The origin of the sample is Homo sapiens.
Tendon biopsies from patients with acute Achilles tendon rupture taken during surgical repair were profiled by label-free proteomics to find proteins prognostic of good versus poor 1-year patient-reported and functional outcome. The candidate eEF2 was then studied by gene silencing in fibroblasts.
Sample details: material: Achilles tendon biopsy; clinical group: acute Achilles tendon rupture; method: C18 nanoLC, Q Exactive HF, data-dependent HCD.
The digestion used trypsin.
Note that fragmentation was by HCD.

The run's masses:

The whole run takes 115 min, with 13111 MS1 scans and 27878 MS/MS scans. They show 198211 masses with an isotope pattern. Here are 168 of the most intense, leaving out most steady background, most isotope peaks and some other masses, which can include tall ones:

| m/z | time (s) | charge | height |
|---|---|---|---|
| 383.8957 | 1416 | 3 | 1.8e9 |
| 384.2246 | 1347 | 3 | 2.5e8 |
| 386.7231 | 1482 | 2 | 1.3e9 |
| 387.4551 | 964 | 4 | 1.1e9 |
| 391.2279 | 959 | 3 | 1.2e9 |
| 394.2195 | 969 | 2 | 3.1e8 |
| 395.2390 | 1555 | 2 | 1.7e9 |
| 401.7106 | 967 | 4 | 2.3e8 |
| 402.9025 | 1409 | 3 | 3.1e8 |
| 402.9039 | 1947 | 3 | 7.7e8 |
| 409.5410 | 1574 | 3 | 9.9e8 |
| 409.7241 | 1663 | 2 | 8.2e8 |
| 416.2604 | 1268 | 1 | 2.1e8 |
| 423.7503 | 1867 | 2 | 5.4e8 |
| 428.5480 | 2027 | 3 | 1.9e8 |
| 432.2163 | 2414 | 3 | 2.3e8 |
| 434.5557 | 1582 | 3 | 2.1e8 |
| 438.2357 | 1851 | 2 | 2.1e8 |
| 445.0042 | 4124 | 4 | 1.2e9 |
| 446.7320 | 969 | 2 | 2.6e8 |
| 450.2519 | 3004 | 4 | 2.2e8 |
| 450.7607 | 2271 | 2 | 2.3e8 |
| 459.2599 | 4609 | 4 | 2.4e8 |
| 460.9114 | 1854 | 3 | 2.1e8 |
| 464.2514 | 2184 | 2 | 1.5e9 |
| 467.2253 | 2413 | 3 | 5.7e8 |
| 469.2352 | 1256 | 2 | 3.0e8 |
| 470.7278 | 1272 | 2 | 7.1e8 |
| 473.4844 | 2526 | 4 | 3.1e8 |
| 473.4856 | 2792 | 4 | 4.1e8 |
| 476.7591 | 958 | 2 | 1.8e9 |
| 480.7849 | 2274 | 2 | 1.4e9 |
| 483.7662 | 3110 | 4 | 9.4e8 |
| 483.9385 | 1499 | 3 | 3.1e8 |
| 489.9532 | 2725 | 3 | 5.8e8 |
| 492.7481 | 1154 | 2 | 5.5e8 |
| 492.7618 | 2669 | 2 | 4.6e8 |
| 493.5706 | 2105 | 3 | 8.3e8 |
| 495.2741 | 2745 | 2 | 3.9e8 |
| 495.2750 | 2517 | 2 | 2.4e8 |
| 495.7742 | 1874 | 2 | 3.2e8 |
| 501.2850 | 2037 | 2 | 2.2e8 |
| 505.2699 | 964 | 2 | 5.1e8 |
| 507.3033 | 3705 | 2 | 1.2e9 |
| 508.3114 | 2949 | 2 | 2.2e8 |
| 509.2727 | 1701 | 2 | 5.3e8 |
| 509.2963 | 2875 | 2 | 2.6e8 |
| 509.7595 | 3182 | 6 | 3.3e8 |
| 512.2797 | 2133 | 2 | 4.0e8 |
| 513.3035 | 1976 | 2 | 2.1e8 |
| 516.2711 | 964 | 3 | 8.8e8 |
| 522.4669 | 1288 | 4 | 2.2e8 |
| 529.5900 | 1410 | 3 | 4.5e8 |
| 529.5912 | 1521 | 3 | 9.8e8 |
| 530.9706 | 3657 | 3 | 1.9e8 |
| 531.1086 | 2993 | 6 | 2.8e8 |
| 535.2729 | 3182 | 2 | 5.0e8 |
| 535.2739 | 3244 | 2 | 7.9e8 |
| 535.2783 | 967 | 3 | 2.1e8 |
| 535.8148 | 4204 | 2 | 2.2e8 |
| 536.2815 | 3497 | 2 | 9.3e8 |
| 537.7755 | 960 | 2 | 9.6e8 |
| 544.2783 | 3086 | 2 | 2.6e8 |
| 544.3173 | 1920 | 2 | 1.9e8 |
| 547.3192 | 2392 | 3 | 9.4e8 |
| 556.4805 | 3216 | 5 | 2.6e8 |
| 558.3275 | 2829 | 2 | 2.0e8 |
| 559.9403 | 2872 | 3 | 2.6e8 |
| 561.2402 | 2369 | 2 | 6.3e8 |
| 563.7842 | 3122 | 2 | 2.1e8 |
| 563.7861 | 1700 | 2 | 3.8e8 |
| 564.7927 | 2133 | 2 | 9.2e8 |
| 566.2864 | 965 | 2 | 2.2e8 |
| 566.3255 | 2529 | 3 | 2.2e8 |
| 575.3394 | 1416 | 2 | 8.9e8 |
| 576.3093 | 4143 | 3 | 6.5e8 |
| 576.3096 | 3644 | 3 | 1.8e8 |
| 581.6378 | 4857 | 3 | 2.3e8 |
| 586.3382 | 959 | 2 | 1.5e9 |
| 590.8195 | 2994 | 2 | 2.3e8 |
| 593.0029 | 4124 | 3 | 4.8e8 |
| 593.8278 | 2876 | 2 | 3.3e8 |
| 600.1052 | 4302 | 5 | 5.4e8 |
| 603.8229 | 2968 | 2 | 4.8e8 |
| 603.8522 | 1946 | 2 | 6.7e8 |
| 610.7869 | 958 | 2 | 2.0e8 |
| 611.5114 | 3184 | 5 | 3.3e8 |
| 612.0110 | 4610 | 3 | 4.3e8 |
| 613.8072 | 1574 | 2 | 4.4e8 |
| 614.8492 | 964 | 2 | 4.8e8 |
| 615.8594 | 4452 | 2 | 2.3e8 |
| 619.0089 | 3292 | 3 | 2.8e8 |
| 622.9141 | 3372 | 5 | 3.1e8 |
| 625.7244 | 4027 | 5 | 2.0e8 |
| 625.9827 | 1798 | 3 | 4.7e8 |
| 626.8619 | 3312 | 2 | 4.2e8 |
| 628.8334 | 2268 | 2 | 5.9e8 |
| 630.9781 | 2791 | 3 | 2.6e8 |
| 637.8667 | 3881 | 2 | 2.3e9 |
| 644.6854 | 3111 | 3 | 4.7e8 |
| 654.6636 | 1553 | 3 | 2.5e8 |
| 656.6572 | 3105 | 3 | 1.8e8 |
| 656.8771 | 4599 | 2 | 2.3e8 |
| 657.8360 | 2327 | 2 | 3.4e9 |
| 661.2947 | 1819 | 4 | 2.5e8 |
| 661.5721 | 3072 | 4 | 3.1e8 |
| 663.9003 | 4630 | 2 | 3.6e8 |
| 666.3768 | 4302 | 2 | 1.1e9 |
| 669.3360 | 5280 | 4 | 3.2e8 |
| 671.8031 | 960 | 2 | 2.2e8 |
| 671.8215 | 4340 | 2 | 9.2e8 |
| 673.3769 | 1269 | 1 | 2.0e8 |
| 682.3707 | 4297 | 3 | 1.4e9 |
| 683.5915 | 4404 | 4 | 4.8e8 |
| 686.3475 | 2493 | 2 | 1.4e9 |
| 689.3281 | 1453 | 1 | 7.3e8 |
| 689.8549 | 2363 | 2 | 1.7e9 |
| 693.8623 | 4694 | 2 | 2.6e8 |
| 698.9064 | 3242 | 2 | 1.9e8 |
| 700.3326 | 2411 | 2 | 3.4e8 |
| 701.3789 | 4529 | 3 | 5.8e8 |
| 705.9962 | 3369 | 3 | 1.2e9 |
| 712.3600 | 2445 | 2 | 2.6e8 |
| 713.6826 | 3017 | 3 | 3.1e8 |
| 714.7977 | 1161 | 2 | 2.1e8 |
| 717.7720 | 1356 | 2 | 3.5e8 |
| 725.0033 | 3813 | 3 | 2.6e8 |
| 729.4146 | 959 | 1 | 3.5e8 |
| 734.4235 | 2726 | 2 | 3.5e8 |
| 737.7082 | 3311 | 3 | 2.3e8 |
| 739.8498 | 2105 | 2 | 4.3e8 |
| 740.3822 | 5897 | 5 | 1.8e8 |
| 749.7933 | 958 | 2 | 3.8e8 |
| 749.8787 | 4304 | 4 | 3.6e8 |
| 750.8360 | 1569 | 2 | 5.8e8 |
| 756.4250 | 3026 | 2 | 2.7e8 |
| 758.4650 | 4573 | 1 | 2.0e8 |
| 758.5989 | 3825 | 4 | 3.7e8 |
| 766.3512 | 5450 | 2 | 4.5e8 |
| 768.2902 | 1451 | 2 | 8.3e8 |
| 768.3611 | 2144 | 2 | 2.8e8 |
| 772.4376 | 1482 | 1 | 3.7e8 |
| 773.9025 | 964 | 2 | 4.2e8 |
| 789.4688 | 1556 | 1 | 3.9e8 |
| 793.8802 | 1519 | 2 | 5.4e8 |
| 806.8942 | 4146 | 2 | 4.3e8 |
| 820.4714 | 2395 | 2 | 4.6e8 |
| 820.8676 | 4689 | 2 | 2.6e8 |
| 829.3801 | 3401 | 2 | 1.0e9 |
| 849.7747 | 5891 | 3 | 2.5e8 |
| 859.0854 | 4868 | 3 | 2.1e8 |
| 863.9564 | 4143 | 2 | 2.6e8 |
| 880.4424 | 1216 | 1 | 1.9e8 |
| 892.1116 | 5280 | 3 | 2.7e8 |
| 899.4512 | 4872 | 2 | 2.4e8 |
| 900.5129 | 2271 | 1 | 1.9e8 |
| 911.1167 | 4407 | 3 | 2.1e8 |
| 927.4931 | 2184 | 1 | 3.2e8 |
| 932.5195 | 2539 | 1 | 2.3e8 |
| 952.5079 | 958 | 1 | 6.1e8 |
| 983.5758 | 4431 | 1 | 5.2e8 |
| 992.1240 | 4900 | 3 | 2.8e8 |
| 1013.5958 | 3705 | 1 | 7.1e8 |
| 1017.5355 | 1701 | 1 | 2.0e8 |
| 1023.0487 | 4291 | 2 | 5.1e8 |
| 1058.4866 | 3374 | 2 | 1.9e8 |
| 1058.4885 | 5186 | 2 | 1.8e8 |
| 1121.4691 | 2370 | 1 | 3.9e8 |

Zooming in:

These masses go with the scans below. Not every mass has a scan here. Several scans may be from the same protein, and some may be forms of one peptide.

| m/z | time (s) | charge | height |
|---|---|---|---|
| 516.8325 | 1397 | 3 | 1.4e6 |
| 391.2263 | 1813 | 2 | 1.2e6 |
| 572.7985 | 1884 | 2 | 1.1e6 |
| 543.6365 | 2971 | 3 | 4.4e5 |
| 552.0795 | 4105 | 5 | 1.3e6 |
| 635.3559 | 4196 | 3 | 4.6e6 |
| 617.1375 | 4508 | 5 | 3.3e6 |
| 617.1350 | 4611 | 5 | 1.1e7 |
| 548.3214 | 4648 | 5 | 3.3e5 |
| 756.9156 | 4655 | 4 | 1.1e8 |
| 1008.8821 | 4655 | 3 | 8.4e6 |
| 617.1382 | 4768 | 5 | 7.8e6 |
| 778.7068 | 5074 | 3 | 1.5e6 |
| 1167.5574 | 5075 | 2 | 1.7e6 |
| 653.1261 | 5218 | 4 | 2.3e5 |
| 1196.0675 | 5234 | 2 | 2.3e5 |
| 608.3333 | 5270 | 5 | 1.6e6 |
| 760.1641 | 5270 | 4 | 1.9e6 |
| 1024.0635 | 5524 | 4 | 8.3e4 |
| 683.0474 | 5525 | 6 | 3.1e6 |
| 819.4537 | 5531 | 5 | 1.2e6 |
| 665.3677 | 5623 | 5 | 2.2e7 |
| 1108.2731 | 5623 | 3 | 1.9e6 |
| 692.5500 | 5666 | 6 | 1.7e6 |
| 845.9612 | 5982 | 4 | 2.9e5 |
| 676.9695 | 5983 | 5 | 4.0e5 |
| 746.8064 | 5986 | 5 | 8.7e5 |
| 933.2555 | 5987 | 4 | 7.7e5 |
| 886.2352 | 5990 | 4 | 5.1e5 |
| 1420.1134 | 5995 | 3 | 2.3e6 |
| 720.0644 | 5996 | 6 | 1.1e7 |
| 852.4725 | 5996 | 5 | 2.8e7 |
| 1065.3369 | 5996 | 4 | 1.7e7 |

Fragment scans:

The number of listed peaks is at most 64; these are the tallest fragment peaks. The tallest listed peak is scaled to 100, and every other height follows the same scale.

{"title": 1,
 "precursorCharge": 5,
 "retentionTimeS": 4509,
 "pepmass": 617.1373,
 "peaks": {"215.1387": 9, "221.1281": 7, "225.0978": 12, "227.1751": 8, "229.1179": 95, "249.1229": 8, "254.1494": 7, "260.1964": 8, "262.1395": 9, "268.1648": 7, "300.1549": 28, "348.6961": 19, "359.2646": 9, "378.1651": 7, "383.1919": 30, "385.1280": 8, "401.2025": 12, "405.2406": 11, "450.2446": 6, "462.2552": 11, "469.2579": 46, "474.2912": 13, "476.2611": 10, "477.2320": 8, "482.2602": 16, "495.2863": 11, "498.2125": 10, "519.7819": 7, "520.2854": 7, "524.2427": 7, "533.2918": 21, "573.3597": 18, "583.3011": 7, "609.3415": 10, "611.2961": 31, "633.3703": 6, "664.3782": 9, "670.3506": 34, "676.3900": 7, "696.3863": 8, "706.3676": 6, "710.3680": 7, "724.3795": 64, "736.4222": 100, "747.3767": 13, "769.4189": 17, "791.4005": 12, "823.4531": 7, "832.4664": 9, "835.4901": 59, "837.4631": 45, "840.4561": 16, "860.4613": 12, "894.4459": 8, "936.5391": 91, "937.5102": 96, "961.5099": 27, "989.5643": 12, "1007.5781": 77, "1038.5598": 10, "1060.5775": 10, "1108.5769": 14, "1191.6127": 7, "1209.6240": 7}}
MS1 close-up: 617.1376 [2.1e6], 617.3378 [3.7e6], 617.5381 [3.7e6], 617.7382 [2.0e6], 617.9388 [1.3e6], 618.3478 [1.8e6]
Call: LLSHC(+57.02)LLVTLAAH(+57.02)LPAEFTPAVHASLDK, probability 25%; or LLSHC(+57.02)LLVTLAAHLPAE(+57.02)FTPAVHASLDK, probability 5%; or something else, probability 70%
The peaks do not settle the modification site.
Ion assignments (best match): y2 +DK at 262.1395, y4 +SL at 462.2552, y5 +A at 533.2918, y6 +H at 670.3506, y7 +V at 769.4189, y8 +A at 840.4561, y9 +P at 937.5102, y9++ at 469.2579, y10 +T at 1038.5598, y10++ at 519.7819, b2 +LL at 227.1751, b5 +SHC(+57.02) at 611.2961, b6 +L at 724.3795, b7 +L at 837.4631, b8 +V at 936.5391, b6-H2O at 706.3676, a5 at 583.3011, a6 at 696.3863, internal PAV at 268.1648, internal EFT at 378.1651, internal SHC(+57.02) at 385.1280, internal LAAH(+57.02) at 450.2446, internal AH(+57.02)LP at 476.2611, internal LSHC(+57.02) at 498.2125, y10++ iso1 at 520.2854

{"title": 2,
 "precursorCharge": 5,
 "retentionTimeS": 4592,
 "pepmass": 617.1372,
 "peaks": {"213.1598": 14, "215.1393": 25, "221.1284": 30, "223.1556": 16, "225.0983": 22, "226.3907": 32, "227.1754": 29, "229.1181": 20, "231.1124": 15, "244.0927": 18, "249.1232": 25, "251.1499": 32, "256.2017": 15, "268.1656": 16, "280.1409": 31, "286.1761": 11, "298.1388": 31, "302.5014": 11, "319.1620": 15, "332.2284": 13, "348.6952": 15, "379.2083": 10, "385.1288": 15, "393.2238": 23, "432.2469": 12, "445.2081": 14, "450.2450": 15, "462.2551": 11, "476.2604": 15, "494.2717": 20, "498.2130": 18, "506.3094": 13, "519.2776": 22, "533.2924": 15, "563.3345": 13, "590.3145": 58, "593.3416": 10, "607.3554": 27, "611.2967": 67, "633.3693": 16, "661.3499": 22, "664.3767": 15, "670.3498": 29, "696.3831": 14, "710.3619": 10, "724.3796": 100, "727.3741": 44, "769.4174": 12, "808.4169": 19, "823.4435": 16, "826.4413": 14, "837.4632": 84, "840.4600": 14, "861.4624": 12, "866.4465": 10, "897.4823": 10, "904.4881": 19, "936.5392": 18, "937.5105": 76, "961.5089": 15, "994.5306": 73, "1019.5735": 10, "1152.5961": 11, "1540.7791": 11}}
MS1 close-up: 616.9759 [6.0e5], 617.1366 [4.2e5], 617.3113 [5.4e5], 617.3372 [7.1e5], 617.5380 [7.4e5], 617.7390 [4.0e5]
Call: LLSHC(+57.02)LLVTLAAHLPAEFTPAVHASLD(+57.02)K, probability 30%; or LLSHC(+57.02)LLVTLAAHLPAEFTPAVHASLDK(+57.02), probability 5%; or something else, probability 65%
The peaks do not settle the modification site.
Ion assignments (best match): y2 +D(+57.02)K at 319.1620, y3 +L at 432.2469, y4 +S at 519.2776, y5 +A at 590.3145, y6 +H at 727.3741, y7 +V at 826.4413, y8 +A at 897.4823, y9 +P at 994.5306, b2 +LL at 227.1754, b5 +SHC(+57.02) at 611.2967, b6 +L at 724.3796, b7 +L at 837.4632, b8 +V at 936.5392, b9-H2O at 1019.5735, a6 at 696.3831, internal PAV at 268.1656, internal AAH at 280.1409, internal TLA at 286.1761, internal PAE at 298.1388, internal AVHA at 379.2083, internal SHC(+57.02) at 385.1288, internal LAAH at 393.2238, internal PAEF at 445.2081, internal PAVHA at 476.2604, internal LSHC(+57.02) at 498.2130

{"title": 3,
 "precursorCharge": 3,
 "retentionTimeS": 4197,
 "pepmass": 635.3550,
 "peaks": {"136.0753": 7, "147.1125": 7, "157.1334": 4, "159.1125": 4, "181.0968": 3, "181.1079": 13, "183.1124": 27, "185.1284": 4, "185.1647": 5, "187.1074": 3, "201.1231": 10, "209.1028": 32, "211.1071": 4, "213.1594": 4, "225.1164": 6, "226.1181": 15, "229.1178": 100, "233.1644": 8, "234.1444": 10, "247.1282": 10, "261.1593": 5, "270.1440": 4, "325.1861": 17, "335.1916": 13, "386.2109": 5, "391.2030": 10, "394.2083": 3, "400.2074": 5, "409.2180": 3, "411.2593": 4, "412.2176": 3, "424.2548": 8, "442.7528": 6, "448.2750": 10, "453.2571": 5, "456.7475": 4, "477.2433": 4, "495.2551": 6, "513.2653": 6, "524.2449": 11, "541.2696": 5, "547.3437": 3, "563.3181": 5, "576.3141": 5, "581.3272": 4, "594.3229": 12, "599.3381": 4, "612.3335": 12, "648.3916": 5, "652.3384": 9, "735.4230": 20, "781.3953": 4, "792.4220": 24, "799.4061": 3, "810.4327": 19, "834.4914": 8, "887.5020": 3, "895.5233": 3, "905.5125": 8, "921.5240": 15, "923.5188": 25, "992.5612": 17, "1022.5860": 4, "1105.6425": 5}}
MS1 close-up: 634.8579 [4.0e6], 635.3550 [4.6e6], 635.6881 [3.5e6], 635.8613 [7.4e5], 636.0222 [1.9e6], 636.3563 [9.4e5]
Call: HASLDKFLASVSTVLTSK, probability 99%
Ion assignments: y1 +K at 147.1125, y2 +S at 234.1444, y3 +T at 335.1916, y4 +L at 448.2750, y5 +V at 547.3437, y6 +T at 648.3916, y7 +S at 735.4230, y8 +V at 834.4914, y9 +S at 921.5240, y10 +A at 992.5612, y11 +L at 1105.6425, b2 +HA at 209.1028, b4 +SL at 409.2180, b5 +D at 524.2449, b6 +K at 652.3384, b7 +F at 799.4061, b7++ at 400.2074, b8++ +L at 456.7475, b7-H2O at 781.3953, b11-H2O++ at 576.3141, a2 at 181.1079

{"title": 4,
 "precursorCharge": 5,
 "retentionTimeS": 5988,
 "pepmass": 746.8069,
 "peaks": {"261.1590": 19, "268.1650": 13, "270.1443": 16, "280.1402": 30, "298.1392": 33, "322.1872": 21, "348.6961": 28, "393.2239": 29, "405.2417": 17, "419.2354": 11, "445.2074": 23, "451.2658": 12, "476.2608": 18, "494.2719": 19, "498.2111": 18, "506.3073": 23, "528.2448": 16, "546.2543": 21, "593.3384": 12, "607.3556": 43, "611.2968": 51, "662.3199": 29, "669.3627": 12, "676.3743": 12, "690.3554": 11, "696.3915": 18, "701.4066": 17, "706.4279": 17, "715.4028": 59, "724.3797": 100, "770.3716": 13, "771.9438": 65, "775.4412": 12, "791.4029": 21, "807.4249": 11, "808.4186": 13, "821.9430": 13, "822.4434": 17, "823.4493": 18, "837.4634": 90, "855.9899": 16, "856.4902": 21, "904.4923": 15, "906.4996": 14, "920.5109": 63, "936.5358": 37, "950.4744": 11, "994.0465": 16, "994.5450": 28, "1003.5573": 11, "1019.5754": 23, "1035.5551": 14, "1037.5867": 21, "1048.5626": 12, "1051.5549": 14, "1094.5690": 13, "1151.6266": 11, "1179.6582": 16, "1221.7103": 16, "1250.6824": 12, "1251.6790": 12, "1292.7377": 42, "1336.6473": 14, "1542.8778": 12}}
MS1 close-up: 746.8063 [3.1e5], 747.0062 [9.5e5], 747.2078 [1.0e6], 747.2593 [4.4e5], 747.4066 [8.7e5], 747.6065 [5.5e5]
Call: LLSHC(+57.02)LLVTLAAHLPAEFTPAVHASLDKFLASVST, probability 90%
Ion assignments: y16++ at 821.9430, y21++ at 1094.5690, b4 at 451.2658, b5 +C(+57.02) at 611.2968, b6 +L at 724.3797, b7 +L at 837.4634, b7++ at 419.2354, b8 +V at 936.5358, b9 +T at 1037.5867, b11 +LA at 1221.7103, b12 +A at 1292.7377, b13++ +H at 715.4028, b14 +L at 1542.8778, b14++ at 771.9438, b16++ +PA at 855.9899, b17++ +E at 920.5109, b18++ +F at 994.0465, y9-NH3 at 950.4744, b9-H2O at 1019.5754, b19-H2O++ at 1035.5551, internal FL at 261.1590, internal PAV at 268.1650, internal TPA at 270.1443, internal AAH at 280.1402, internal PAE at 298.1392, internal AHL at 322.1872, internal LAAH at 393.2239, internal PAEF at 445.2074, internal PAVHA at 476.2608, internal LSHC(+57.02) at 498.2111, internal PAEFT at 546.2543, y16++ iso1 at 822.4434, b16++ iso1 at 856.4902, b18++ iso1 at 994.5450

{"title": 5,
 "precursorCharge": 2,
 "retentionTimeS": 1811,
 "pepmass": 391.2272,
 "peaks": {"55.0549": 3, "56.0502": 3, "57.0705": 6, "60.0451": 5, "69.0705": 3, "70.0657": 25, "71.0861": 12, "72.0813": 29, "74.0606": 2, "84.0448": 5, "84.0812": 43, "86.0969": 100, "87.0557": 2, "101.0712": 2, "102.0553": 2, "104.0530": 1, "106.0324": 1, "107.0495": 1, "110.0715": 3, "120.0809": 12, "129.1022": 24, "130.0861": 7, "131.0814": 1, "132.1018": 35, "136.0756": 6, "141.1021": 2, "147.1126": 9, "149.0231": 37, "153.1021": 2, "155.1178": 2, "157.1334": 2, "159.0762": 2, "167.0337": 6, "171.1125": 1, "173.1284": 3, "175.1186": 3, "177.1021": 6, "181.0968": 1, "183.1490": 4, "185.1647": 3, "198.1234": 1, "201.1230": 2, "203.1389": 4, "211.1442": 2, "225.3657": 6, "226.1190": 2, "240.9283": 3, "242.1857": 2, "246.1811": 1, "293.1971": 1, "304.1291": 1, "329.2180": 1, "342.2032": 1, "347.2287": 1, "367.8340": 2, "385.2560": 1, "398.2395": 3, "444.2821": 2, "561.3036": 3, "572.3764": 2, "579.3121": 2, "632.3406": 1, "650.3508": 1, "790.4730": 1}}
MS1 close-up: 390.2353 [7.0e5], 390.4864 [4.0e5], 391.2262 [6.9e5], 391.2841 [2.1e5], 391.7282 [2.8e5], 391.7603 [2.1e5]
Call: KSLYSAI, probability 30%; or something else, probability 70%
Ion assignments: y1 +I at 132.1018, y2 +A at 203.1389, b3 +KSL at 329.2180, b5 +YS at 579.3121, b6 +A at 650.3508, b2-H2O at 198.1234, b5-H2O at 561.3036, b6-H2O at 632.3406, imm(S) at 60.0451, imm(K-NH3) at 84.0812, imm(L/I) at 86.0969, imm(Y) at 136.0756

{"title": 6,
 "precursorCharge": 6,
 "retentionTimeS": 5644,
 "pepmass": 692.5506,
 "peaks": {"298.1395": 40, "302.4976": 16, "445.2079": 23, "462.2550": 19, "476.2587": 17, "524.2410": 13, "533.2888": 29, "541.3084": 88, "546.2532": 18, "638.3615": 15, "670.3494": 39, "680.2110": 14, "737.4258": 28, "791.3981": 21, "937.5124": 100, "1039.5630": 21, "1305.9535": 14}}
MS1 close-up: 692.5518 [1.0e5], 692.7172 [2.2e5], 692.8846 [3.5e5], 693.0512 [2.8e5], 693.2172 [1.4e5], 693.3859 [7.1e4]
Call: (+57.02)-LRVDPVNFKLLSHC(+57.02)LLVTLAAHLPAEFTPAVHASLDK, probability 35%; or something else, probability 65%
Ion assignments: y4 at 462.2550, y5 +A at 533.2888, y6 +H at 670.3494, y9 +PAV at 937.5124, b4 at 541.3084, b5 +P at 638.3615, b6 +V at 737.4258, internal PAE at 298.1395, internal PAEF at 445.2079, internal PAVHA at 476.2587, internal PAEFT at 546.2532

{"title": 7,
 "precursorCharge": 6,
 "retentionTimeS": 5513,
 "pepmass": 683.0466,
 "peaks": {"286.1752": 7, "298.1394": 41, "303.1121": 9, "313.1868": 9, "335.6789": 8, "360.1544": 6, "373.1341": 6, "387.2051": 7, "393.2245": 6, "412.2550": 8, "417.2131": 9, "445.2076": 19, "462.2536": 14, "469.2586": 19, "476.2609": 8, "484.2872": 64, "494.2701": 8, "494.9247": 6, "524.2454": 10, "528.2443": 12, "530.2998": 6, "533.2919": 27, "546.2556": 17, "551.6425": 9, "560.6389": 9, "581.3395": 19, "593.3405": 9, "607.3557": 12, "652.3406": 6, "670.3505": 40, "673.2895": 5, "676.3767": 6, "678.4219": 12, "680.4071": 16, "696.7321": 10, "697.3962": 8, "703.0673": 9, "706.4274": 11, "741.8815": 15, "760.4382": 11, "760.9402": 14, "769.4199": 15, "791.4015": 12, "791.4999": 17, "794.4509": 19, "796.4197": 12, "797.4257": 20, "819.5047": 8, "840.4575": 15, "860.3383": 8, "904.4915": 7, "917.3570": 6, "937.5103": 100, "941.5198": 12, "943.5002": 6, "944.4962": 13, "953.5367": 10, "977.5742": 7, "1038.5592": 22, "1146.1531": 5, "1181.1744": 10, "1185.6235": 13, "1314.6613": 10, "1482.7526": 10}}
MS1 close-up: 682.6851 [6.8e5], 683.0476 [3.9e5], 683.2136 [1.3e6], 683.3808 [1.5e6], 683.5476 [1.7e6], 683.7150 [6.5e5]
Call: LRVDPVNFKLLSHC(+57.02)LLVTLAAHLPAEFTPAVHASLDK, probability 99%
Ion assignments: y4 at 462.2536, y5 +A at 533.2919, y6 +H at 670.3505, y6++ at 335.6789, y7 +V at 769.4199, y8 +A at 840.4575, y9 +P at 937.5103, y9++ at 469.2586, y10 +T at 1038.5592, y11 +F at 1185.6235, y12 +E at 1314.6613, y14 +PA at 1482.7526, y14++ at 741.8815, y14+++ at 494.9247, b4 at 484.2872, b5 +P at 581.3395, b6 +V at 680.4071, b7 +N at 794.4509, b8 +F at 941.5198, b13++ at 760.4382, b14+++ +C(+57.02) at 560.6389, b16++ +LL at 953.5367, b21++ at 1181.1744, y6-H2O at 652.3406, internal TLA at 286.1752, internal PAE at 298.1394, internal C(+57.02)LL at 387.2051, internal LAAH at 393.2245, internal FTPA at 417.2131, internal PAEF at 445.2076, internal PAVHA at 476.2609, internal PAEFT at 546.2556, b13++ iso1 at 760.9402

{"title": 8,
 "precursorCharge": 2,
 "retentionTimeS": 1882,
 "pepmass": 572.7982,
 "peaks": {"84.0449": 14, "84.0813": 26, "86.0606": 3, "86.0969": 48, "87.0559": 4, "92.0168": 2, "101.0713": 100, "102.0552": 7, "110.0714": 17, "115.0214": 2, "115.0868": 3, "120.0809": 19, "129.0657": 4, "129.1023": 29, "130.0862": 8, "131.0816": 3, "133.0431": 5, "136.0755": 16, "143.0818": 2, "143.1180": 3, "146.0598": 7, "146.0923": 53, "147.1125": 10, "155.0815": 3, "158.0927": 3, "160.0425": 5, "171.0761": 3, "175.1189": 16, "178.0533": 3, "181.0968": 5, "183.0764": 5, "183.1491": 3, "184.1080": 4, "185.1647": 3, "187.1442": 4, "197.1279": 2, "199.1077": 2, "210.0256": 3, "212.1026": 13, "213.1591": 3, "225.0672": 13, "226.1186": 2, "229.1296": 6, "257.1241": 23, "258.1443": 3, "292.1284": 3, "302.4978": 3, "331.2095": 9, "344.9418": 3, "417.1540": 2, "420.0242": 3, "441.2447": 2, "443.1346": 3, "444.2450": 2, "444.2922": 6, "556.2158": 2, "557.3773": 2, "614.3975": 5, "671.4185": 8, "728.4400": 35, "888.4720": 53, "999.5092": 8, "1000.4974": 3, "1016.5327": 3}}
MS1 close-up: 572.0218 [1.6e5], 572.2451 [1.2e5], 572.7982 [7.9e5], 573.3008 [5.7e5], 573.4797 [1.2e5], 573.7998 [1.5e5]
Call: (+57.02)-AQC(+57.02)GGGLLGVR, probability 90%
Ion assignments: y1 +R at 175.1189, y3 +GV at 331.2095, y4 +L at 444.2922, y5 +L at 557.3773, y6 +G at 614.3975, y7 +G at 671.4185, y8 +G at 728.4400, y9 +C(+57.02) at 888.4720, y10 +Q at 1016.5327, b1 +(+57.02)-A at 129.0657, b2 +Q at 257.1241, b3 +C(+57.02) at 417.1540, y1-NH3 at 158.0927, y10-NH3 at 999.5092, a1 at 101.0713, a2 at 229.1296, imm(Q-NH3) at 84.0449, imm(L/I) at 86.0969, imm(C(cam)) at 133.0431

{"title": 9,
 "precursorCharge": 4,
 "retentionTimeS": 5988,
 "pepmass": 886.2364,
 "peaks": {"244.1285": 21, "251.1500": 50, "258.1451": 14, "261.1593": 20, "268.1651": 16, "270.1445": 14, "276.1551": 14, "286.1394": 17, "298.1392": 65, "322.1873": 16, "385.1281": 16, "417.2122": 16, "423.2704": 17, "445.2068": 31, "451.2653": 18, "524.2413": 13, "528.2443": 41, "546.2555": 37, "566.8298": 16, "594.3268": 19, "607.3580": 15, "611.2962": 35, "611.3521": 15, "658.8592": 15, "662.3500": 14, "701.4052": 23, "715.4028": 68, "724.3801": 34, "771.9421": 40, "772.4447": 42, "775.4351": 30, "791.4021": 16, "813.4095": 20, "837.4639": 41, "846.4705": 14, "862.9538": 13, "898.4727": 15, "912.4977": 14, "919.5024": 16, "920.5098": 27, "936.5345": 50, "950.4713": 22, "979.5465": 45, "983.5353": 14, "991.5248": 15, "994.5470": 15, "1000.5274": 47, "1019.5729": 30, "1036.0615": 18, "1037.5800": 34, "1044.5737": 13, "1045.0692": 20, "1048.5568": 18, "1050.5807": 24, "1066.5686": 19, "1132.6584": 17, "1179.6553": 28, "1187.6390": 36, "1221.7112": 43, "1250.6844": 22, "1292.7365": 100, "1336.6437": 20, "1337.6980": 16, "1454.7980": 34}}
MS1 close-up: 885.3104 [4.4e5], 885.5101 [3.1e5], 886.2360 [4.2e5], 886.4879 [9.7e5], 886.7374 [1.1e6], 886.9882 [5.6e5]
Relative to scan 4, this peptide measures about 188.08 Da lighter. Recurring here: scan 4's b7, b8, b9, b11, b12, b13++, b14++ and b17++. Shifted by that mass, divided by the ion's charge: scan 4's y21++ to 1000.5274 (y19++ here).
Call: LLSHC(+57.02)LLVTLAAHLPAEFTPAVHASLDKFLASV, probability 99%
Ion assignments: y3 +ASV at 276.1551, y9 at 979.5465, y10 +A at 1050.5807, y11 +H at 1187.6390, y11++ at 594.3268, y14 +PAV at 1454.7980, y19++ at 1000.5274, b4 at 451.2653, b5 +C(+57.02) at 611.2962, b6 +L at 724.3801, b7 +L at 837.4639, b8 +V at 936.5345, b9 +T at 1037.5800, b11 +LA at 1221.7112, b11++ at 611.3521, b12 +A at 1292.7365, b13++ +H at 715.4028, b14++ +L at 771.9421, b17++ +PAE at 920.5098, b19++ +FT at 1044.5737, y3-H2O at 258.1451, y19-H2O++ at 991.5248, y20-NH3++ at 1048.5568, b9-H2O at 1019.5729, b10-H2O at 1132.6584, b10-H2O++ at 566.8298, a4 at 423.2704, internal DK at 244.1285, internal HL at 251.1500, internal FL at 261.1593, internal PAV at 268.1651, internal TPA at 270.1445, internal PAE at 298.1392, internal AHL at 322.1873, internal SHC(+57.02) at 385.1281, internal FTPA at 417.2122, internal PAEF at 445.2068, internal PAEFT at 546.2555, b14++ iso1 at 772.4447, b19++ iso1 at 1045.0692

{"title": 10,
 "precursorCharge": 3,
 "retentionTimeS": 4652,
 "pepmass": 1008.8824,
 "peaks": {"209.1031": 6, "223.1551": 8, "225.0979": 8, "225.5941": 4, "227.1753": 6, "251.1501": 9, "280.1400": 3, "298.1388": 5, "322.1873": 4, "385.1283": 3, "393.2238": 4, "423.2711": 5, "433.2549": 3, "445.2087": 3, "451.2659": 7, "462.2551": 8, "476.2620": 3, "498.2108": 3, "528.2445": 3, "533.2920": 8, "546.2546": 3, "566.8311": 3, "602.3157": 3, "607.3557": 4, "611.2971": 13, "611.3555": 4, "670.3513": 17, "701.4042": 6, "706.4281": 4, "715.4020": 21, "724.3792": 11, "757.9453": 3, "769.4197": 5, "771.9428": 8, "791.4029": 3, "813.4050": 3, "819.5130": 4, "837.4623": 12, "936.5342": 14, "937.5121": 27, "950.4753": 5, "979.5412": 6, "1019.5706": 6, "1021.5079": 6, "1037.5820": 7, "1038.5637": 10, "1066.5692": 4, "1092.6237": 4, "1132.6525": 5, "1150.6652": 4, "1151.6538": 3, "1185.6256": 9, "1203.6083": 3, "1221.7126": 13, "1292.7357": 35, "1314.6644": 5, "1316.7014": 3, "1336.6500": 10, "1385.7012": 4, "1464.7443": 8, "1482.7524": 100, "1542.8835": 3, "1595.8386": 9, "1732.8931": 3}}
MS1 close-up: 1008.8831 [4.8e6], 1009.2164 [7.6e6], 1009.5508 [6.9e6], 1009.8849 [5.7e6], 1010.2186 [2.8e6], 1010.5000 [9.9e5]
Against scan 9, the neutral mass is about 517.29 Da lighter. Recurring here: scan 9's b7, b8, b9, b11, b11++, b12, b13++ and b14++. Moved by the same mass: that scan's y9 to 462.2551 (y4 here), y10 to 533.2920 (y5 here), y11 to 670.3513 (y6 here), y14 to 937.5121 (y9 here).
Call: LLSHC(+57.02)LLVTLAAHLPAEFTPAVHASLDK, probability 99%
Ion assignments: y4 at 462.2551, y5 +A at 533.2920, y6 +H at 670.3513, y7 +V at 769.4197, y9 +PA at 937.5121, y10 +T at 1038.5637, y11 +F at 1185.6256, y12 +E at 1314.6644, y13 +A at 1385.7012, y14 +P at 1482.7524, y15 +L at 1595.8386, y16 +H at 1732.8931, b2 +LL at 227.1753, b4 +SH at 451.2659, b5 +C(+57.02) at 611.2971, b6 +L at 724.3792, b7 +L at 837.4623, b8 +V at 936.5342, b9 +T at 1037.5820, b10 +L at 1150.6652, b11 +A at 1221.7126, b11++ at 611.3555, b12 +A at 1292.7357, b13++ +H at 715.4020, b14 +L at 1542.8835, b14++ at 771.9428, y14-H2O at 1464.7443, b4-H2O at 433.2549, b9-H2O at 1019.5706, b10-H2O at 1132.6525, b10-H2O++ at 566.8311, b25-H2O++ at 1316.7014, a4 at 423.2711, internal AH at 209.1031, internal HL-CO at 223.1551, internal SH at 225.0979, internal HL at 251.1501, internal AAH at 280.1400, internal PAE at 298.1388, internal AHL at 322.1873, internal SHC(+57.02) at 385.1283, internal LAAH at 393.2238, internal PAEF at 445.2087, internal PAVHA at 476.2620, internal LSHC(+57.02) at 498.2108, internal PAEFT at 546.2546

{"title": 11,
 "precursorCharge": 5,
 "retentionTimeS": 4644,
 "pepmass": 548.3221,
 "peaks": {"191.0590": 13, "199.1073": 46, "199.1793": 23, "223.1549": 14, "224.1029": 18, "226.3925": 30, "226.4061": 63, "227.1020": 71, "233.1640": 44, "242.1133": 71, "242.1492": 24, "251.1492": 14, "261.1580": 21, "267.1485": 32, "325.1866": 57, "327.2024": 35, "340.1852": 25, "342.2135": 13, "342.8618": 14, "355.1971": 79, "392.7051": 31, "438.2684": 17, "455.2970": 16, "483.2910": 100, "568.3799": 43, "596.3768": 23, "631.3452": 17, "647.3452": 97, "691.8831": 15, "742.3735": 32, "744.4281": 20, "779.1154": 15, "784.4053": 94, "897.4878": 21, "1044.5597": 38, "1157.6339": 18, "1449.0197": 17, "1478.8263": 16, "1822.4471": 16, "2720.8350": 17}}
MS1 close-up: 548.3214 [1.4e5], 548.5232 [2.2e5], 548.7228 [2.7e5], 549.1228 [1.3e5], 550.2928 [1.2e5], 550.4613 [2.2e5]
Call: KIPSGLPELKYLQIIFLHSNSIAR, probability 90%
Ion assignments: y6 at 647.3452, y7 +H at 784.4053, y7++ at 392.7051, y8 +L at 897.4878, y9 +F at 1044.5597, y10 +I at 1157.6339, b5 at 483.2910, b5++ at 242.1492, b6 +L at 596.3768, y3-NH3 at 342.2135, a5 at 455.2970, a6 at 568.3799, internal PSG-H2O at 224.1029, internal PSG at 242.1133, internal LPE at 340.1852, internal IPSG at 355.1971, internal PELKY at 631.3452, internal PELKYL at 744.4281

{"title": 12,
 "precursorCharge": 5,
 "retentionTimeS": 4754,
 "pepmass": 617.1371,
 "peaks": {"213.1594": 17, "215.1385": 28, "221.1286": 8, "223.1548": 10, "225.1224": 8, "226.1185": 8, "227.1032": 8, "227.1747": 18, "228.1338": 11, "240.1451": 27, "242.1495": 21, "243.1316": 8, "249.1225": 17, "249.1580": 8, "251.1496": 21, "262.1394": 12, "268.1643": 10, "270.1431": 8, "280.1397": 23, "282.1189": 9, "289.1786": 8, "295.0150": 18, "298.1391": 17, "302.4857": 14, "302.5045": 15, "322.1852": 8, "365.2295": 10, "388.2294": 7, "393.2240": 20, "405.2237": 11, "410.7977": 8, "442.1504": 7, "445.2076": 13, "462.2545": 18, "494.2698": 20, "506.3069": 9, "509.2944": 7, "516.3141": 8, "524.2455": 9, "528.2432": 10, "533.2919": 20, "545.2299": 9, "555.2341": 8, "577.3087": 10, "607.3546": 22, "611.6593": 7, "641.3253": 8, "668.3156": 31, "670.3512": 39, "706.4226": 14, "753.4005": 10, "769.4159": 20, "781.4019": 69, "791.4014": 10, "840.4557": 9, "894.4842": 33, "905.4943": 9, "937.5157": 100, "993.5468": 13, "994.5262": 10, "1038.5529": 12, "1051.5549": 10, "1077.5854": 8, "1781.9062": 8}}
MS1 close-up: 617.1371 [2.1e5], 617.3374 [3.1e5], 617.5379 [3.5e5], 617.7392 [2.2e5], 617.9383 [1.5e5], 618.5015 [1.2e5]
Call: (+57.02)-LLSHC(+57.02)LLVTLAAHLPAEFTPAVHASLDK, probability 40%; or LLSH(+57.02)C(+57.02)LLVTLAAHLPAEFTPAVHASLDK, probability 35%; or something else, probability 25%
The peaks do not settle the modification site.
Ion assignments (best match): y2 +DK at 262.1394, y4 +SL at 462.2545, y5 +A at 533.2919, y6 +H at 670.3512, y7 +V at 769.4159, y8 +A at 840.4557, y9 +P at 937.5157, y10 +T at 1038.5529, y19++ at 994.5262, b5 at 668.3156, b6 +L at 781.4019, b7 +L at 894.4842, b8 +V at 993.5468, a6 at 753.4005, internal PAV at 268.1643, internal TPA at 270.1431, internal AAH at 280.1397, internal PAE at 298.1391, internal AHL at 322.1852, internal LAAH at 393.2240, internal PAVH at 405.2237, internal PAEF at 445.2076

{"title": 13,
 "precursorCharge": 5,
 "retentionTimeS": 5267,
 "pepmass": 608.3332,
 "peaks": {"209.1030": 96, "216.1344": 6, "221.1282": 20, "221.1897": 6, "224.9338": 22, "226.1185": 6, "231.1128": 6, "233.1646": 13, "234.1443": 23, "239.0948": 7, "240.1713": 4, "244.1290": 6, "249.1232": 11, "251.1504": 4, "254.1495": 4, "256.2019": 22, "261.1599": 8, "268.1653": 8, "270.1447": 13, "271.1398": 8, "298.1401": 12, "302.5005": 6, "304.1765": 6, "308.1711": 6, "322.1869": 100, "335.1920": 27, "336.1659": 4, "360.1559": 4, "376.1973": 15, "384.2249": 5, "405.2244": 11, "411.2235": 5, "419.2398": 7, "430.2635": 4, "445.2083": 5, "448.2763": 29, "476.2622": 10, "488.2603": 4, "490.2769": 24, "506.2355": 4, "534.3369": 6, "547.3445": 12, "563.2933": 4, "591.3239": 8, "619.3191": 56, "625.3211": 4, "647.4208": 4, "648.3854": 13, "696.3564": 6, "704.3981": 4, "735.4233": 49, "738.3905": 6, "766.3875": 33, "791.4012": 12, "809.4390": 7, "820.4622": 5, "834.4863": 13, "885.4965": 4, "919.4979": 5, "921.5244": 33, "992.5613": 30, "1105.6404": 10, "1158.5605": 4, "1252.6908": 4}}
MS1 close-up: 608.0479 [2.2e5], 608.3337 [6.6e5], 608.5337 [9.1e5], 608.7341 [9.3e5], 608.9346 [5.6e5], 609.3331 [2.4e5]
Against scan 3, the neutral mass is about 1133.59 Da heavier. Recurring here: scan 3's y4, y5, y6, y7, y8, y9, y10 and y11.
Call: AHLPAEFTPAVHASLDKFLASVSTVLTSK, probability 99%
Ion assignments: y2 +SK at 234.1443, y3 +T at 335.1920, y4 +L at 448.2763, y5 +V at 547.3445, y6 +T at 648.3854, y7 +S at 735.4233, y8 +V at 834.4863, y9 +S at 921.5244, y10 +A at 992.5613, y11 +L at 1105.6404, b2 +AH at 209.1030, b3 +L at 322.1869, b4 +P at 419.2398, b5 +A at 490.2769, b6 +E at 619.3191, b7 +F at 766.3875, y2-H2O at 216.1344, y4-H2O at 430.2635, b3-H2O at 304.1765, a6 at 591.3239, a7 at 738.3905, internal FT-CO at 221.1282, internal FT-H2O at 231.1128, internal FL-CO at 233.1646, internal DK at 244.1290, internal FT at 249.1232, internal HL at 251.1504, internal FL at 261.1599, internal PAV at 268.1653, internal TPA at 270.1447, internal PAE at 298.1401, internal AVH at 308.1711, internal PAVH at 405.2244, internal LPAE at 411.2235, internal PAEF at 445.2083, internal PAVHA at 476.2622, internal PAVHAS at 563.2933

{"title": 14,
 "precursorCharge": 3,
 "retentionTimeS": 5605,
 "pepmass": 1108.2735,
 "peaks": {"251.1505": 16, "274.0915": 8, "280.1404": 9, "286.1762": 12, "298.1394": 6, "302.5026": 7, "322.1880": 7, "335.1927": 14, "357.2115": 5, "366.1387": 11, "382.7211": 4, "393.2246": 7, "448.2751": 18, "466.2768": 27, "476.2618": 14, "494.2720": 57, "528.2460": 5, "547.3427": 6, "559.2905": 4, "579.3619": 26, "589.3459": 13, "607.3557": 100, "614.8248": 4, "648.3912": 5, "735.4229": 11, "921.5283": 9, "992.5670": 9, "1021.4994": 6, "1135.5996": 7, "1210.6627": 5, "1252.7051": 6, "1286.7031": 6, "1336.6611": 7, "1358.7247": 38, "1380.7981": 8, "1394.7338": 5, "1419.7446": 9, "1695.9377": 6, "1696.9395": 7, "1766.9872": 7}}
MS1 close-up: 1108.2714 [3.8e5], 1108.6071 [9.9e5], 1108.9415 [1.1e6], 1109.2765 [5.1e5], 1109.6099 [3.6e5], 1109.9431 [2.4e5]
Compared with scan 13, this peptide measures about 285.17 Da heavier. The peaks in common include that scan's y3, y4, y5, y6, y7, y9 and y10. Moved by the same mass: scan 13's b2 to 494.2720 (b5 here), b3 to 607.3557 (b6 here).
Call: TLAAHLPAEFTPAVHASLDKFLASVSTVLTSK, probability 99%
Ion assignments: y3 +TSK at 335.1927, y4 +L at 448.2751, y5 +V at 547.3427, y6 +T at 648.3912, y7 +S at 735.4229, y9 +SV at 921.5283, y10 +A at 992.5670, y12 +FL at 1252.7051, y13 +K at 1380.7981, y16 +SLD at 1695.9377, y17 +A at 1766.9872, y26++ at 1358.7247, b3 +TLA at 286.1762, b4 +A at 357.2115, b5 +H at 494.2720, b6 +L at 607.3557, b14 at 1419.7446, b5-H2O at 476.2618, b6-H2O at 589.3459, a5 at 466.2768, a6 at 579.3619, internal HL at 251.1505, internal AAH at 280.1404, internal PAE at 298.1394, internal AHL at 322.1880, internal LAAH at 393.2246, y16 iso1 at 1696.9395

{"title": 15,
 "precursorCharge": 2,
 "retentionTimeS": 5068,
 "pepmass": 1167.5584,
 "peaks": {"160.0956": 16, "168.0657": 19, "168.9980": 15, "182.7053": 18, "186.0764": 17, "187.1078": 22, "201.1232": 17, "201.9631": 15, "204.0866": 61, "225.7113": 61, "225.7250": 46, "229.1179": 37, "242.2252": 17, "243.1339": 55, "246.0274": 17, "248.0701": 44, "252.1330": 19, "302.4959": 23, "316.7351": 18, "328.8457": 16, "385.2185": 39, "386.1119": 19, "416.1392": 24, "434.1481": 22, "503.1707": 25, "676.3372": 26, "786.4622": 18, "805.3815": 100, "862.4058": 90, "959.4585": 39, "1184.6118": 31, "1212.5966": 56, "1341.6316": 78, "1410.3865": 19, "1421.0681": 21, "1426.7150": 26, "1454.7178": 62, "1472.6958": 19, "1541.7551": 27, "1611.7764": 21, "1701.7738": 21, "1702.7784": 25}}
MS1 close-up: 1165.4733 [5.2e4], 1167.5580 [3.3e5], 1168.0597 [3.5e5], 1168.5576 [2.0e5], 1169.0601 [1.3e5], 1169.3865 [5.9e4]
Call: RLDYQEGPPGVEISC(+57.02)WSVEL, probability 99%
Ion assignments: y13 at 1472.6958, b3 +RLD at 385.2185, b5 +YQ at 676.3372, b6 +E at 805.3815, b7 +G at 862.4058, b8 +P at 959.4585, b11 +PGV at 1212.5966, b12 +E at 1341.6316, b13 +I at 1454.7178, b14 +S at 1541.7551, b15 +C(+57.02) at 1701.7738, y2-H2O at 243.1339, internal SV at 187.1078, internal IS at 201.1232, internal LD at 229.1179, internal SC(+57.02) at 248.0701, internal GPP at 252.1330, internal SC(+57.02)W-H2O at 416.1392, internal SC(+57.02)W at 434.1481, b15 iso1 at 1702.7784

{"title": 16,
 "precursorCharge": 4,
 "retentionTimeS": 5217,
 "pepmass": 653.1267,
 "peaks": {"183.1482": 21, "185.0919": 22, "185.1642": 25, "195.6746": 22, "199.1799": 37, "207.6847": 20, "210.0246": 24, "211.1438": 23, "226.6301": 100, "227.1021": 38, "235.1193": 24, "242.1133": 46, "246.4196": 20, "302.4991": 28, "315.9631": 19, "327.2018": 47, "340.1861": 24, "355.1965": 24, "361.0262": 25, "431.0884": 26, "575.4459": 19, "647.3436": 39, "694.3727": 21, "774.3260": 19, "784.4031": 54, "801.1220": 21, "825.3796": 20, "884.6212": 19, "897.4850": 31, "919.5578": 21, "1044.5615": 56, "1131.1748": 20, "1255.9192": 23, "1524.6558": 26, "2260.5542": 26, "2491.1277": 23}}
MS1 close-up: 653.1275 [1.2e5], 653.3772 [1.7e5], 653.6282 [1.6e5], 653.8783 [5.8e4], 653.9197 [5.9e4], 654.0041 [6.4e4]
Against scan 11, this peptide measures about 128.10 Da lighter. Recurring here: that scan's y6, y7, y8 and y9. Shifted by that mass: scan 11's b5 to 355.1965 (b4 here).
Call: IPSGLPELKYLQIIFLHSNSIAR, probability 90%
Ion assignments: y6 at 647.3436, y7 +H at 784.4031, y8 +L at 897.4850, y9 +F at 1044.5615, b2 +IP at 211.1438, b4 +SG at 355.1965, b7 +LPE at 694.3727, a2 at 183.1482, a4 at 327.2018, internal PSG at 242.1133, internal LPE at 340.1861

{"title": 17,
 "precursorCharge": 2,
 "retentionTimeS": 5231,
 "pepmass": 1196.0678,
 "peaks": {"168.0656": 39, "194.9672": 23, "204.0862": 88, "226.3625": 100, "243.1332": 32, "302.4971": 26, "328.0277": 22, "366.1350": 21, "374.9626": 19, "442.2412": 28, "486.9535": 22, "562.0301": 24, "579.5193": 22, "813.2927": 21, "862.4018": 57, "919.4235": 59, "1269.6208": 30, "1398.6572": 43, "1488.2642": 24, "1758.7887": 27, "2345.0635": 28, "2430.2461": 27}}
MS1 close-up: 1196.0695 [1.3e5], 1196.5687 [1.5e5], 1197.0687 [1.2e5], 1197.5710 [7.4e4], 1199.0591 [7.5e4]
Call: (+57.02)-RLDYQEGPPGVEISC(+57.02)WSVEL, probability 35%; or something else, probability 65%
Ion assignments: b3 +(+57.02)-RLD at 442.2412, b6 +YQE at 862.4018, b7 +G at 919.4235, b11 at 1269.6208, b12 +E at 1398.6572, b15 +ISC(+57.02) at 1758.7887, y2-H2O at 243.1332

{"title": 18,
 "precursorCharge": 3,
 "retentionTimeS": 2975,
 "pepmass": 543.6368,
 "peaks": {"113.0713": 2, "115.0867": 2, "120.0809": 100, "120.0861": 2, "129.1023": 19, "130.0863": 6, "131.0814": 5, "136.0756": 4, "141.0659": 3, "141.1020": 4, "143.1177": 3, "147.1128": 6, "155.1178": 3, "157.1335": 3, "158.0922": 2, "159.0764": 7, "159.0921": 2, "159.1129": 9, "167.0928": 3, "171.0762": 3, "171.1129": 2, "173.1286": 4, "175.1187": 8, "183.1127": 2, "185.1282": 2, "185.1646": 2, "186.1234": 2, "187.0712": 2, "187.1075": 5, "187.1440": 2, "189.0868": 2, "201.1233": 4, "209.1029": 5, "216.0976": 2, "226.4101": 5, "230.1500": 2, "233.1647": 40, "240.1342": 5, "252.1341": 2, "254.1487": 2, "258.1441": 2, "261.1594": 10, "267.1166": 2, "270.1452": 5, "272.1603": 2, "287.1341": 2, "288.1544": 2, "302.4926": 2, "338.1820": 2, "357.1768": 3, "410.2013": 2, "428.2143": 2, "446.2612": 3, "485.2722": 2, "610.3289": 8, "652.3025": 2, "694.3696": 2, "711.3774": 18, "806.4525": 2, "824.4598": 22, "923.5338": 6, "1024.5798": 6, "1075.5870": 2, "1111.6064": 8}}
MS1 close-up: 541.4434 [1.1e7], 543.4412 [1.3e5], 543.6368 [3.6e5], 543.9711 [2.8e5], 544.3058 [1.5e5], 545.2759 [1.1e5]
Call: FLASVSTVLTSK(+57.02)YR, probability 75%; or something else, probability 25%
Ion assignments: y1 +R at 175.1187, y2 +Y at 338.1820, y4 +SK(+57.02) at 610.3289, y5 +T at 711.3774, y6 +L at 824.4598, y7 +V at 923.5338, y8 +T at 1024.5798, y9 +S at 1111.6064, b2 +FL at 261.1594, y1-NH3 at 158.0922, y6-H2O at 806.4525, a2 at 233.1647, internal AS-CO at 131.0814, internal AS-H2O at 141.0659, internal LA-CO at 157.1335, internal AS at 159.0764, internal SV-CO at 159.1129, internal ST-H2O at 171.0762, internal TV-CO at 173.1286, internal TV-H2O at 183.1127, internal LA at 185.1282, internal SV at 187.1075, internal ST at 189.0868, internal TV at 201.1233, internal ASV-H2O at 240.1342, internal LAS-H2O at 254.1487, internal ASV at 258.1441, internal VST-H2O at 270.1452, internal LAS at 272.1603, internal VST at 288.1544, imm(F) at 120.0809, imm(Y) at 136.0756

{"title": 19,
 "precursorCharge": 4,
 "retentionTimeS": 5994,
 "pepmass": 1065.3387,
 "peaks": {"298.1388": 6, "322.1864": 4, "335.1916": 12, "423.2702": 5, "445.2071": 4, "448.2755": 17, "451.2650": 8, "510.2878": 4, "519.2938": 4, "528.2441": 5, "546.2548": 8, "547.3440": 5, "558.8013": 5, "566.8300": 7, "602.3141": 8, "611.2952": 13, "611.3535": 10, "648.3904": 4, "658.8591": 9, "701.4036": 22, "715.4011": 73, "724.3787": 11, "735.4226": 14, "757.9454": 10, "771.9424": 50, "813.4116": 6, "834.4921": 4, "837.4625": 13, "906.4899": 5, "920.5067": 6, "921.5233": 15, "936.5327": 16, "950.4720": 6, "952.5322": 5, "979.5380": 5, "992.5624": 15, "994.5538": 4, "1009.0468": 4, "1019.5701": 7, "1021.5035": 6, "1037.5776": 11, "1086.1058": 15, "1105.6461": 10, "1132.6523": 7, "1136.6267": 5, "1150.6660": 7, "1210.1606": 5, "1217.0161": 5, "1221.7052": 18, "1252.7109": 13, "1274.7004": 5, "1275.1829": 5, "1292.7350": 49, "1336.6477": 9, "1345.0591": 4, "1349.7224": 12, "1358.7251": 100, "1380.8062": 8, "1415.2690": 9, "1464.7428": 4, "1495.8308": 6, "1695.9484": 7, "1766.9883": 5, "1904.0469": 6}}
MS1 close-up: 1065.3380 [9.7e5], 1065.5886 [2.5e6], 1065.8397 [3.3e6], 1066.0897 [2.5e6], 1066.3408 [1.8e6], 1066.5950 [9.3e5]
Compared with scan 4, the neutral mass is about 528.33 Da heavier. The peaks in common include that scan's b7, b8, b9, b11, b12, b13++, b14++ and b17++. Moved by the same mass, divided by the ion's charge: scan 4's y16++ to 1086.1058 (y21++ here), y21++ to 1358.7251 (y26++ here).
Call: LLSHC(+57.02)LLVTLAAHLPAEFTPAVHASLDKFLASVSTVLTSK, probability 99%
Ion assignments: y3 +TSK at 335.1916, y4 +L at 448.2755, y5 +V at 547.3440, y6 +T at 648.3904, y7 +S at 735.4226, y8 +V at 834.4921, y9 +S at 921.5233, y10 +A at 992.5624, y11 +L at 1105.6461, y12 +F at 1252.7109, y13 +K at 1380.8062, y14 +D at 1495.8308, y16 +SL at 1695.9484, y17 +A at 1766.9883, y18 +H at 1904.0469, y18++ at 952.5322, y21++ +PAV at 1086.1058, y22++ +T at 1136.6267, y23++ +F at 1210.1606, y26++ +PAE at 1358.7251, y27++ +L at 1415.2690, b4 at 451.2650, b5 +C(+57.02) at 611.2952, b6 +L at 724.3787, b7 +L at 837.4625, b8 +V at 936.5327, b9 +T at 1037.5776, b9++ at 519.2938, b10 +L at 1150.6660, b11 +A at 1221.7052, b11++ at 611.3535, b12 +A at 1292.7350, b13++ +H at 715.4011, b14++ +L at 771.9424, b17++ +PAE at 920.5067, y26-H2O++ at 1349.7224, b9-H2O at 1019.5701, b9-H2O++ at 510.2878, b10-H2O at 1132.6523, b10-H2O++ at 566.8300, a4 at 423.2702, internal PAE at 298.1388, internal AHL at 322.1864, internal PAEF at 445.2071, internal PAEFT at 546.2548

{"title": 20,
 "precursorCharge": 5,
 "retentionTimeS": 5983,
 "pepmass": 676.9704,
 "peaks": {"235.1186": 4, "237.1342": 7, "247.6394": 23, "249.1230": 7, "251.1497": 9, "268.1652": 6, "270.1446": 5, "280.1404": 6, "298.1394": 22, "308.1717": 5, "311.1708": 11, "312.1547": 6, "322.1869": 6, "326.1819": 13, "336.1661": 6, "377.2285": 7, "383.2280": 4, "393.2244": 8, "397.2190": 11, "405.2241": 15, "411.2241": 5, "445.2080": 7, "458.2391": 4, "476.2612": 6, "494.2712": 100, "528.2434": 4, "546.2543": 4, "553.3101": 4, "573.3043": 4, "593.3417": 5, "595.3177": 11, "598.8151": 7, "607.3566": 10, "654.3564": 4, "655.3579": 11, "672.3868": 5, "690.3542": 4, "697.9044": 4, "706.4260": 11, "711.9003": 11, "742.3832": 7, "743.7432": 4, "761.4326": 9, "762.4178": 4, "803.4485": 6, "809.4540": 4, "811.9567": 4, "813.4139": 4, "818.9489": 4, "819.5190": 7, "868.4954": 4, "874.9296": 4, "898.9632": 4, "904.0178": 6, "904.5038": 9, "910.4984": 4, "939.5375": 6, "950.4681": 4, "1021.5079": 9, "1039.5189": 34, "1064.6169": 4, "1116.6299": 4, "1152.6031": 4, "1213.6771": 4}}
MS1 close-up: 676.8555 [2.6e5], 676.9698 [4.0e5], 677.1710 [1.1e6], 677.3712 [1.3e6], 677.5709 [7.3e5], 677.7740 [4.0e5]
Call: VDPVNFKLLSHC(+57.02)LLVTLAAHLPAEFTPAVHA, probability 90%
Ion assignments: y3 +VHA at 326.1819, y4 +A at 397.2190, y5 +P at 494.2712, y5++ at 247.6394, y6 +T at 595.3177, y7 +F at 742.3832, y10 +PAE at 1039.5189, y11 +L at 1152.6031, b3 +VDP at 312.1547, b4 +V at 411.2241, b14++ at 818.9489, b20+++ at 743.7432, y3-H2O at 308.1717, y10-H2O at 1021.5079, b16-NH3++ at 910.4984, a4 at 383.2280, internal VH at 237.1342, internal FT at 249.1230, internal HL at 251.1497, internal PAV at 268.1652, internal TPA at 270.1446, internal AAH at 280.1404, internal PAE at 298.1394, internal PVN at 311.1708, internal AHL at 322.1869, internal LAAH at 393.2244, internal PAVH at 405.2241, internal PAEF at 445.2080, internal PVNF at 458.2391, internal PAEFT at 546.2543

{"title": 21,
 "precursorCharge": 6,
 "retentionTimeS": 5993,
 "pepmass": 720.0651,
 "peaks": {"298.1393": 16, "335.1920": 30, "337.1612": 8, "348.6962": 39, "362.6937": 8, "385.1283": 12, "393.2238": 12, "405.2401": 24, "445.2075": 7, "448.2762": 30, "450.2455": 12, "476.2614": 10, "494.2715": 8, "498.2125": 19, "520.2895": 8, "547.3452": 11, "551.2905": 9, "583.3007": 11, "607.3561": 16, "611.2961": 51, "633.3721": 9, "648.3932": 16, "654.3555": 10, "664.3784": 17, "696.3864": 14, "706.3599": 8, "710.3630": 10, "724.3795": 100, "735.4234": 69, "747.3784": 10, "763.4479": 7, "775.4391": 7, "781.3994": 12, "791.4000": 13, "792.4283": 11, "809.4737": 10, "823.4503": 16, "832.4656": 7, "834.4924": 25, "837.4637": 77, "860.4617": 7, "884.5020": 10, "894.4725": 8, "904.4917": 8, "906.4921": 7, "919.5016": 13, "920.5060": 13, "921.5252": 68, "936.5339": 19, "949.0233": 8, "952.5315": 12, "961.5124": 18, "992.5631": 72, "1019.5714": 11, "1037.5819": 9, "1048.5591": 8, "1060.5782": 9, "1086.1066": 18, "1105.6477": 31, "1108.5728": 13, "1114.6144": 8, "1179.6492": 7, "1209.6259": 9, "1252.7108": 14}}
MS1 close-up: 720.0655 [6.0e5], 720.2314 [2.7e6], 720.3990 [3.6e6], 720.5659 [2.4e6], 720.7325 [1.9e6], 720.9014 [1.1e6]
Call: LLSHC(+57.02)LLVTLAAH(+57.02)LPAEFTPAVHASLDKFLASVSTVLTSK, probability 30%; or something else, probability 70%
Ion assignments: y3 +TSK at 335.1920, y4 +L at 448.2762, y5 +V at 547.3452, y6 +T at 648.3932, y7 +S at 735.4234, y8 +V at 834.4924, y9 +S at 921.5252, y10 +A at 992.5631, y11 +L at 1105.6477, y12 +F at 1252.7108, y18++ at 952.5315, y21++ +PAV at 1086.1066, b5 at 611.2961, b6 +L at 724.3795, b6++ at 362.6937, b7 +L at 837.4637, b8 +V at 936.5339, b9 +T at 1037.5819, b16++ at 884.5020, b17++ +E at 949.0233, y9-NH3 at 904.4917, b9-H2O at 1019.5714, a5 at 583.3007, a6 at 696.3864, a7 at 809.4737, internal PAE at 298.1393, internal AAH(+57.02) at 337.1612, internal SHC(+57.02) at 385.1283, internal PAEF at 445.2075, internal LAAH(+57.02) at 450.2455, internal AH(+57.02)LP at 476.2614, internal LSHC(+57.02) at 498.2125

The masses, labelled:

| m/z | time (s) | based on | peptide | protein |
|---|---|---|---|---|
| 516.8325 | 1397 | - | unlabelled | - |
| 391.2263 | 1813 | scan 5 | KSLYSAI (only a guess) | ASPN (or a close relative), if the peptide is right |
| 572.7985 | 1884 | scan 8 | (+57.02)-AQC(+57.02)GGGLLGVR | VCAN |
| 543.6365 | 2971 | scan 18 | FLASVSTVLTSK(+57.02)YR (uncertain) | HBA1 (or a close relative), if the peptide is right |
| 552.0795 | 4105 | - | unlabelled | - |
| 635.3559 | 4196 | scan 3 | HASLDKFLASVSTVLTSK | HBA1 (or a close relative) |
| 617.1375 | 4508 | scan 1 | LLSHC(+57.02)LLVTLAAH(+57.02)LPAEFTPAVHASLDK (only a guess) | HBA1 (or a close relative), if the peptide is right |
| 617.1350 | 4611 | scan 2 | LLSHC(+57.02)LLVTLAAHLPAEFTPAVHASLD(+57.02)K (only a guess) | HBA1 (or a close relative), if the peptide is right |
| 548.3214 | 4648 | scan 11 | KIPSGLPELKYLQIIFLHSNSIAR | ASPN |
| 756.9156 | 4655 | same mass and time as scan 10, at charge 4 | LLSHC(+57.02)LLVTLAAHLPAEFTPAVHASLDK | HBA1 (or a close relative) |
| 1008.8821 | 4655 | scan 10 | LLSHC(+57.02)LLVTLAAHLPAEFTPAVHASLDK | HBA1 (or a close relative) |
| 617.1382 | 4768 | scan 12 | (+57.02)-LLSHC(+57.02)LLVTLAAHLPAEFTPAVHASLDK (only a guess) | HBA1 (or a close relative), if the peptide is right |
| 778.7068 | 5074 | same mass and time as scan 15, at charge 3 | RLDYQEGPPGVEISC(+57.02)WSVEL | ITIH4 |
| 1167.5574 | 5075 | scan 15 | RLDYQEGPPGVEISC(+57.02)WSVEL | ITIH4 |
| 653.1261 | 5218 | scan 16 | IPSGLPELKYLQIIFLHSNSIAR | ASPN |
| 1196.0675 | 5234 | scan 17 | (+57.02)-RLDYQEGPPGVEISC(+57.02)WSVEL (only a guess) | ITIH4, if the peptide is right |
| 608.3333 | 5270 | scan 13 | AHLPAEFTPAVHASLDKFLASVSTVLTSK | HBA1 (or a close relative) |
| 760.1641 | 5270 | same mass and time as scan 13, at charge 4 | AHLPAEFTPAVHASLDKFLASVSTVLTSK | HBA1 (or a close relative) |
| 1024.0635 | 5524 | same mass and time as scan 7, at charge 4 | LRVDPVNFKLLSHC(+57.02)LLVTLAAHLPAEFTPAVHASLDK | HBA1 (or a close relative) |
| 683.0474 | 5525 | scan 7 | LRVDPVNFKLLSHC(+57.02)LLVTLAAHLPAEFTPAVHASLDK | HBA1 (or a close relative) |
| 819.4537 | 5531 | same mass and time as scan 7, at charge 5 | LRVDPVNFKLLSHC(+57.02)LLVTLAAHLPAEFTPAVHASLDK | HBA1 (or a close relative) |
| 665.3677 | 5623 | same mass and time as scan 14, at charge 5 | TLAAHLPAEFTPAVHASLDKFLASVSTVLTSK | HBA1 (or a close relative) |
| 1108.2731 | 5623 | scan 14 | TLAAHLPAEFTPAVHASLDKFLASVSTVLTSK | HBA1 (or a close relative) |
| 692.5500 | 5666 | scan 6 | (+57.02)-LRVDPVNFKLLSHC(+57.02)LLVTLAAHLPAEFTPAVHASLDK (only a guess) | HBA1 (or a close relative), if the peptide is right |
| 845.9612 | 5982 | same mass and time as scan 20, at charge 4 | VDPVNFKLLSHC(+57.02)LLVTLAAHLPAEFTPAVHA | HBA1 (or a close relative) |
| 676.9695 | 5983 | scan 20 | VDPVNFKLLSHC(+57.02)LLVTLAAHLPAEFTPAVHA | HBA1 (or a close relative) |
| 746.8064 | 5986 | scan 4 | LLSHC(+57.02)LLVTLAAHLPAEFTPAVHASLDKFLASVST | HBA1 (or a close relative) |
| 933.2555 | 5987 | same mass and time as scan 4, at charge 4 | LLSHC(+57.02)LLVTLAAHLPAEFTPAVHASLDKFLASVST | HBA1 (or a close relative) |
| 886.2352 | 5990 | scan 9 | LLSHC(+57.02)LLVTLAAHLPAEFTPAVHASLDKFLASV | HBA1 (or a close relative) |
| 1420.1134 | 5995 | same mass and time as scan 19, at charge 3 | LLSHC(+57.02)LLVTLAAHLPAEFTPAVHASLDKFLASVSTVLTSK | HBA1 (or a close relative) |
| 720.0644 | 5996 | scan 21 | LLSHC(+57.02)LLVTLAAH(+57.02)LPAEFTPAVHASLDKFLASVSTVLTSK (only a guess) | HBA1 (or a close relative), if the peptide is right |
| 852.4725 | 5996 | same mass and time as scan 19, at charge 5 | LLSHC(+57.02)LLVTLAAHLPAEFTPAVHASLDKFLASVSTVLTSK | HBA1 (or a close relative) |
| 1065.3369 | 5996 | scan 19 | LLSHC(+57.02)LLVTLAAHLPAEFTPAVHASLDKFLASVSTVLTSK | HBA1 (or a close relative) |

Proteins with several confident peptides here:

- Scans 3, 4, 7, 9, 10, 13, 14, 19 and 20: 9 peptides of Hemoglobin subunit alpha (HBA1, P69905). These scans cover residues 92-140 of its 142 residues. Scans 1, 2, 6, 12, 18 and 21 may belong here too.
- Scans 11 and 16: 2 peptides of Asporin (ASPN, Q9BXN1). These scans cover residues 303-326 of its 380 residues. Scan 5 may belong here too.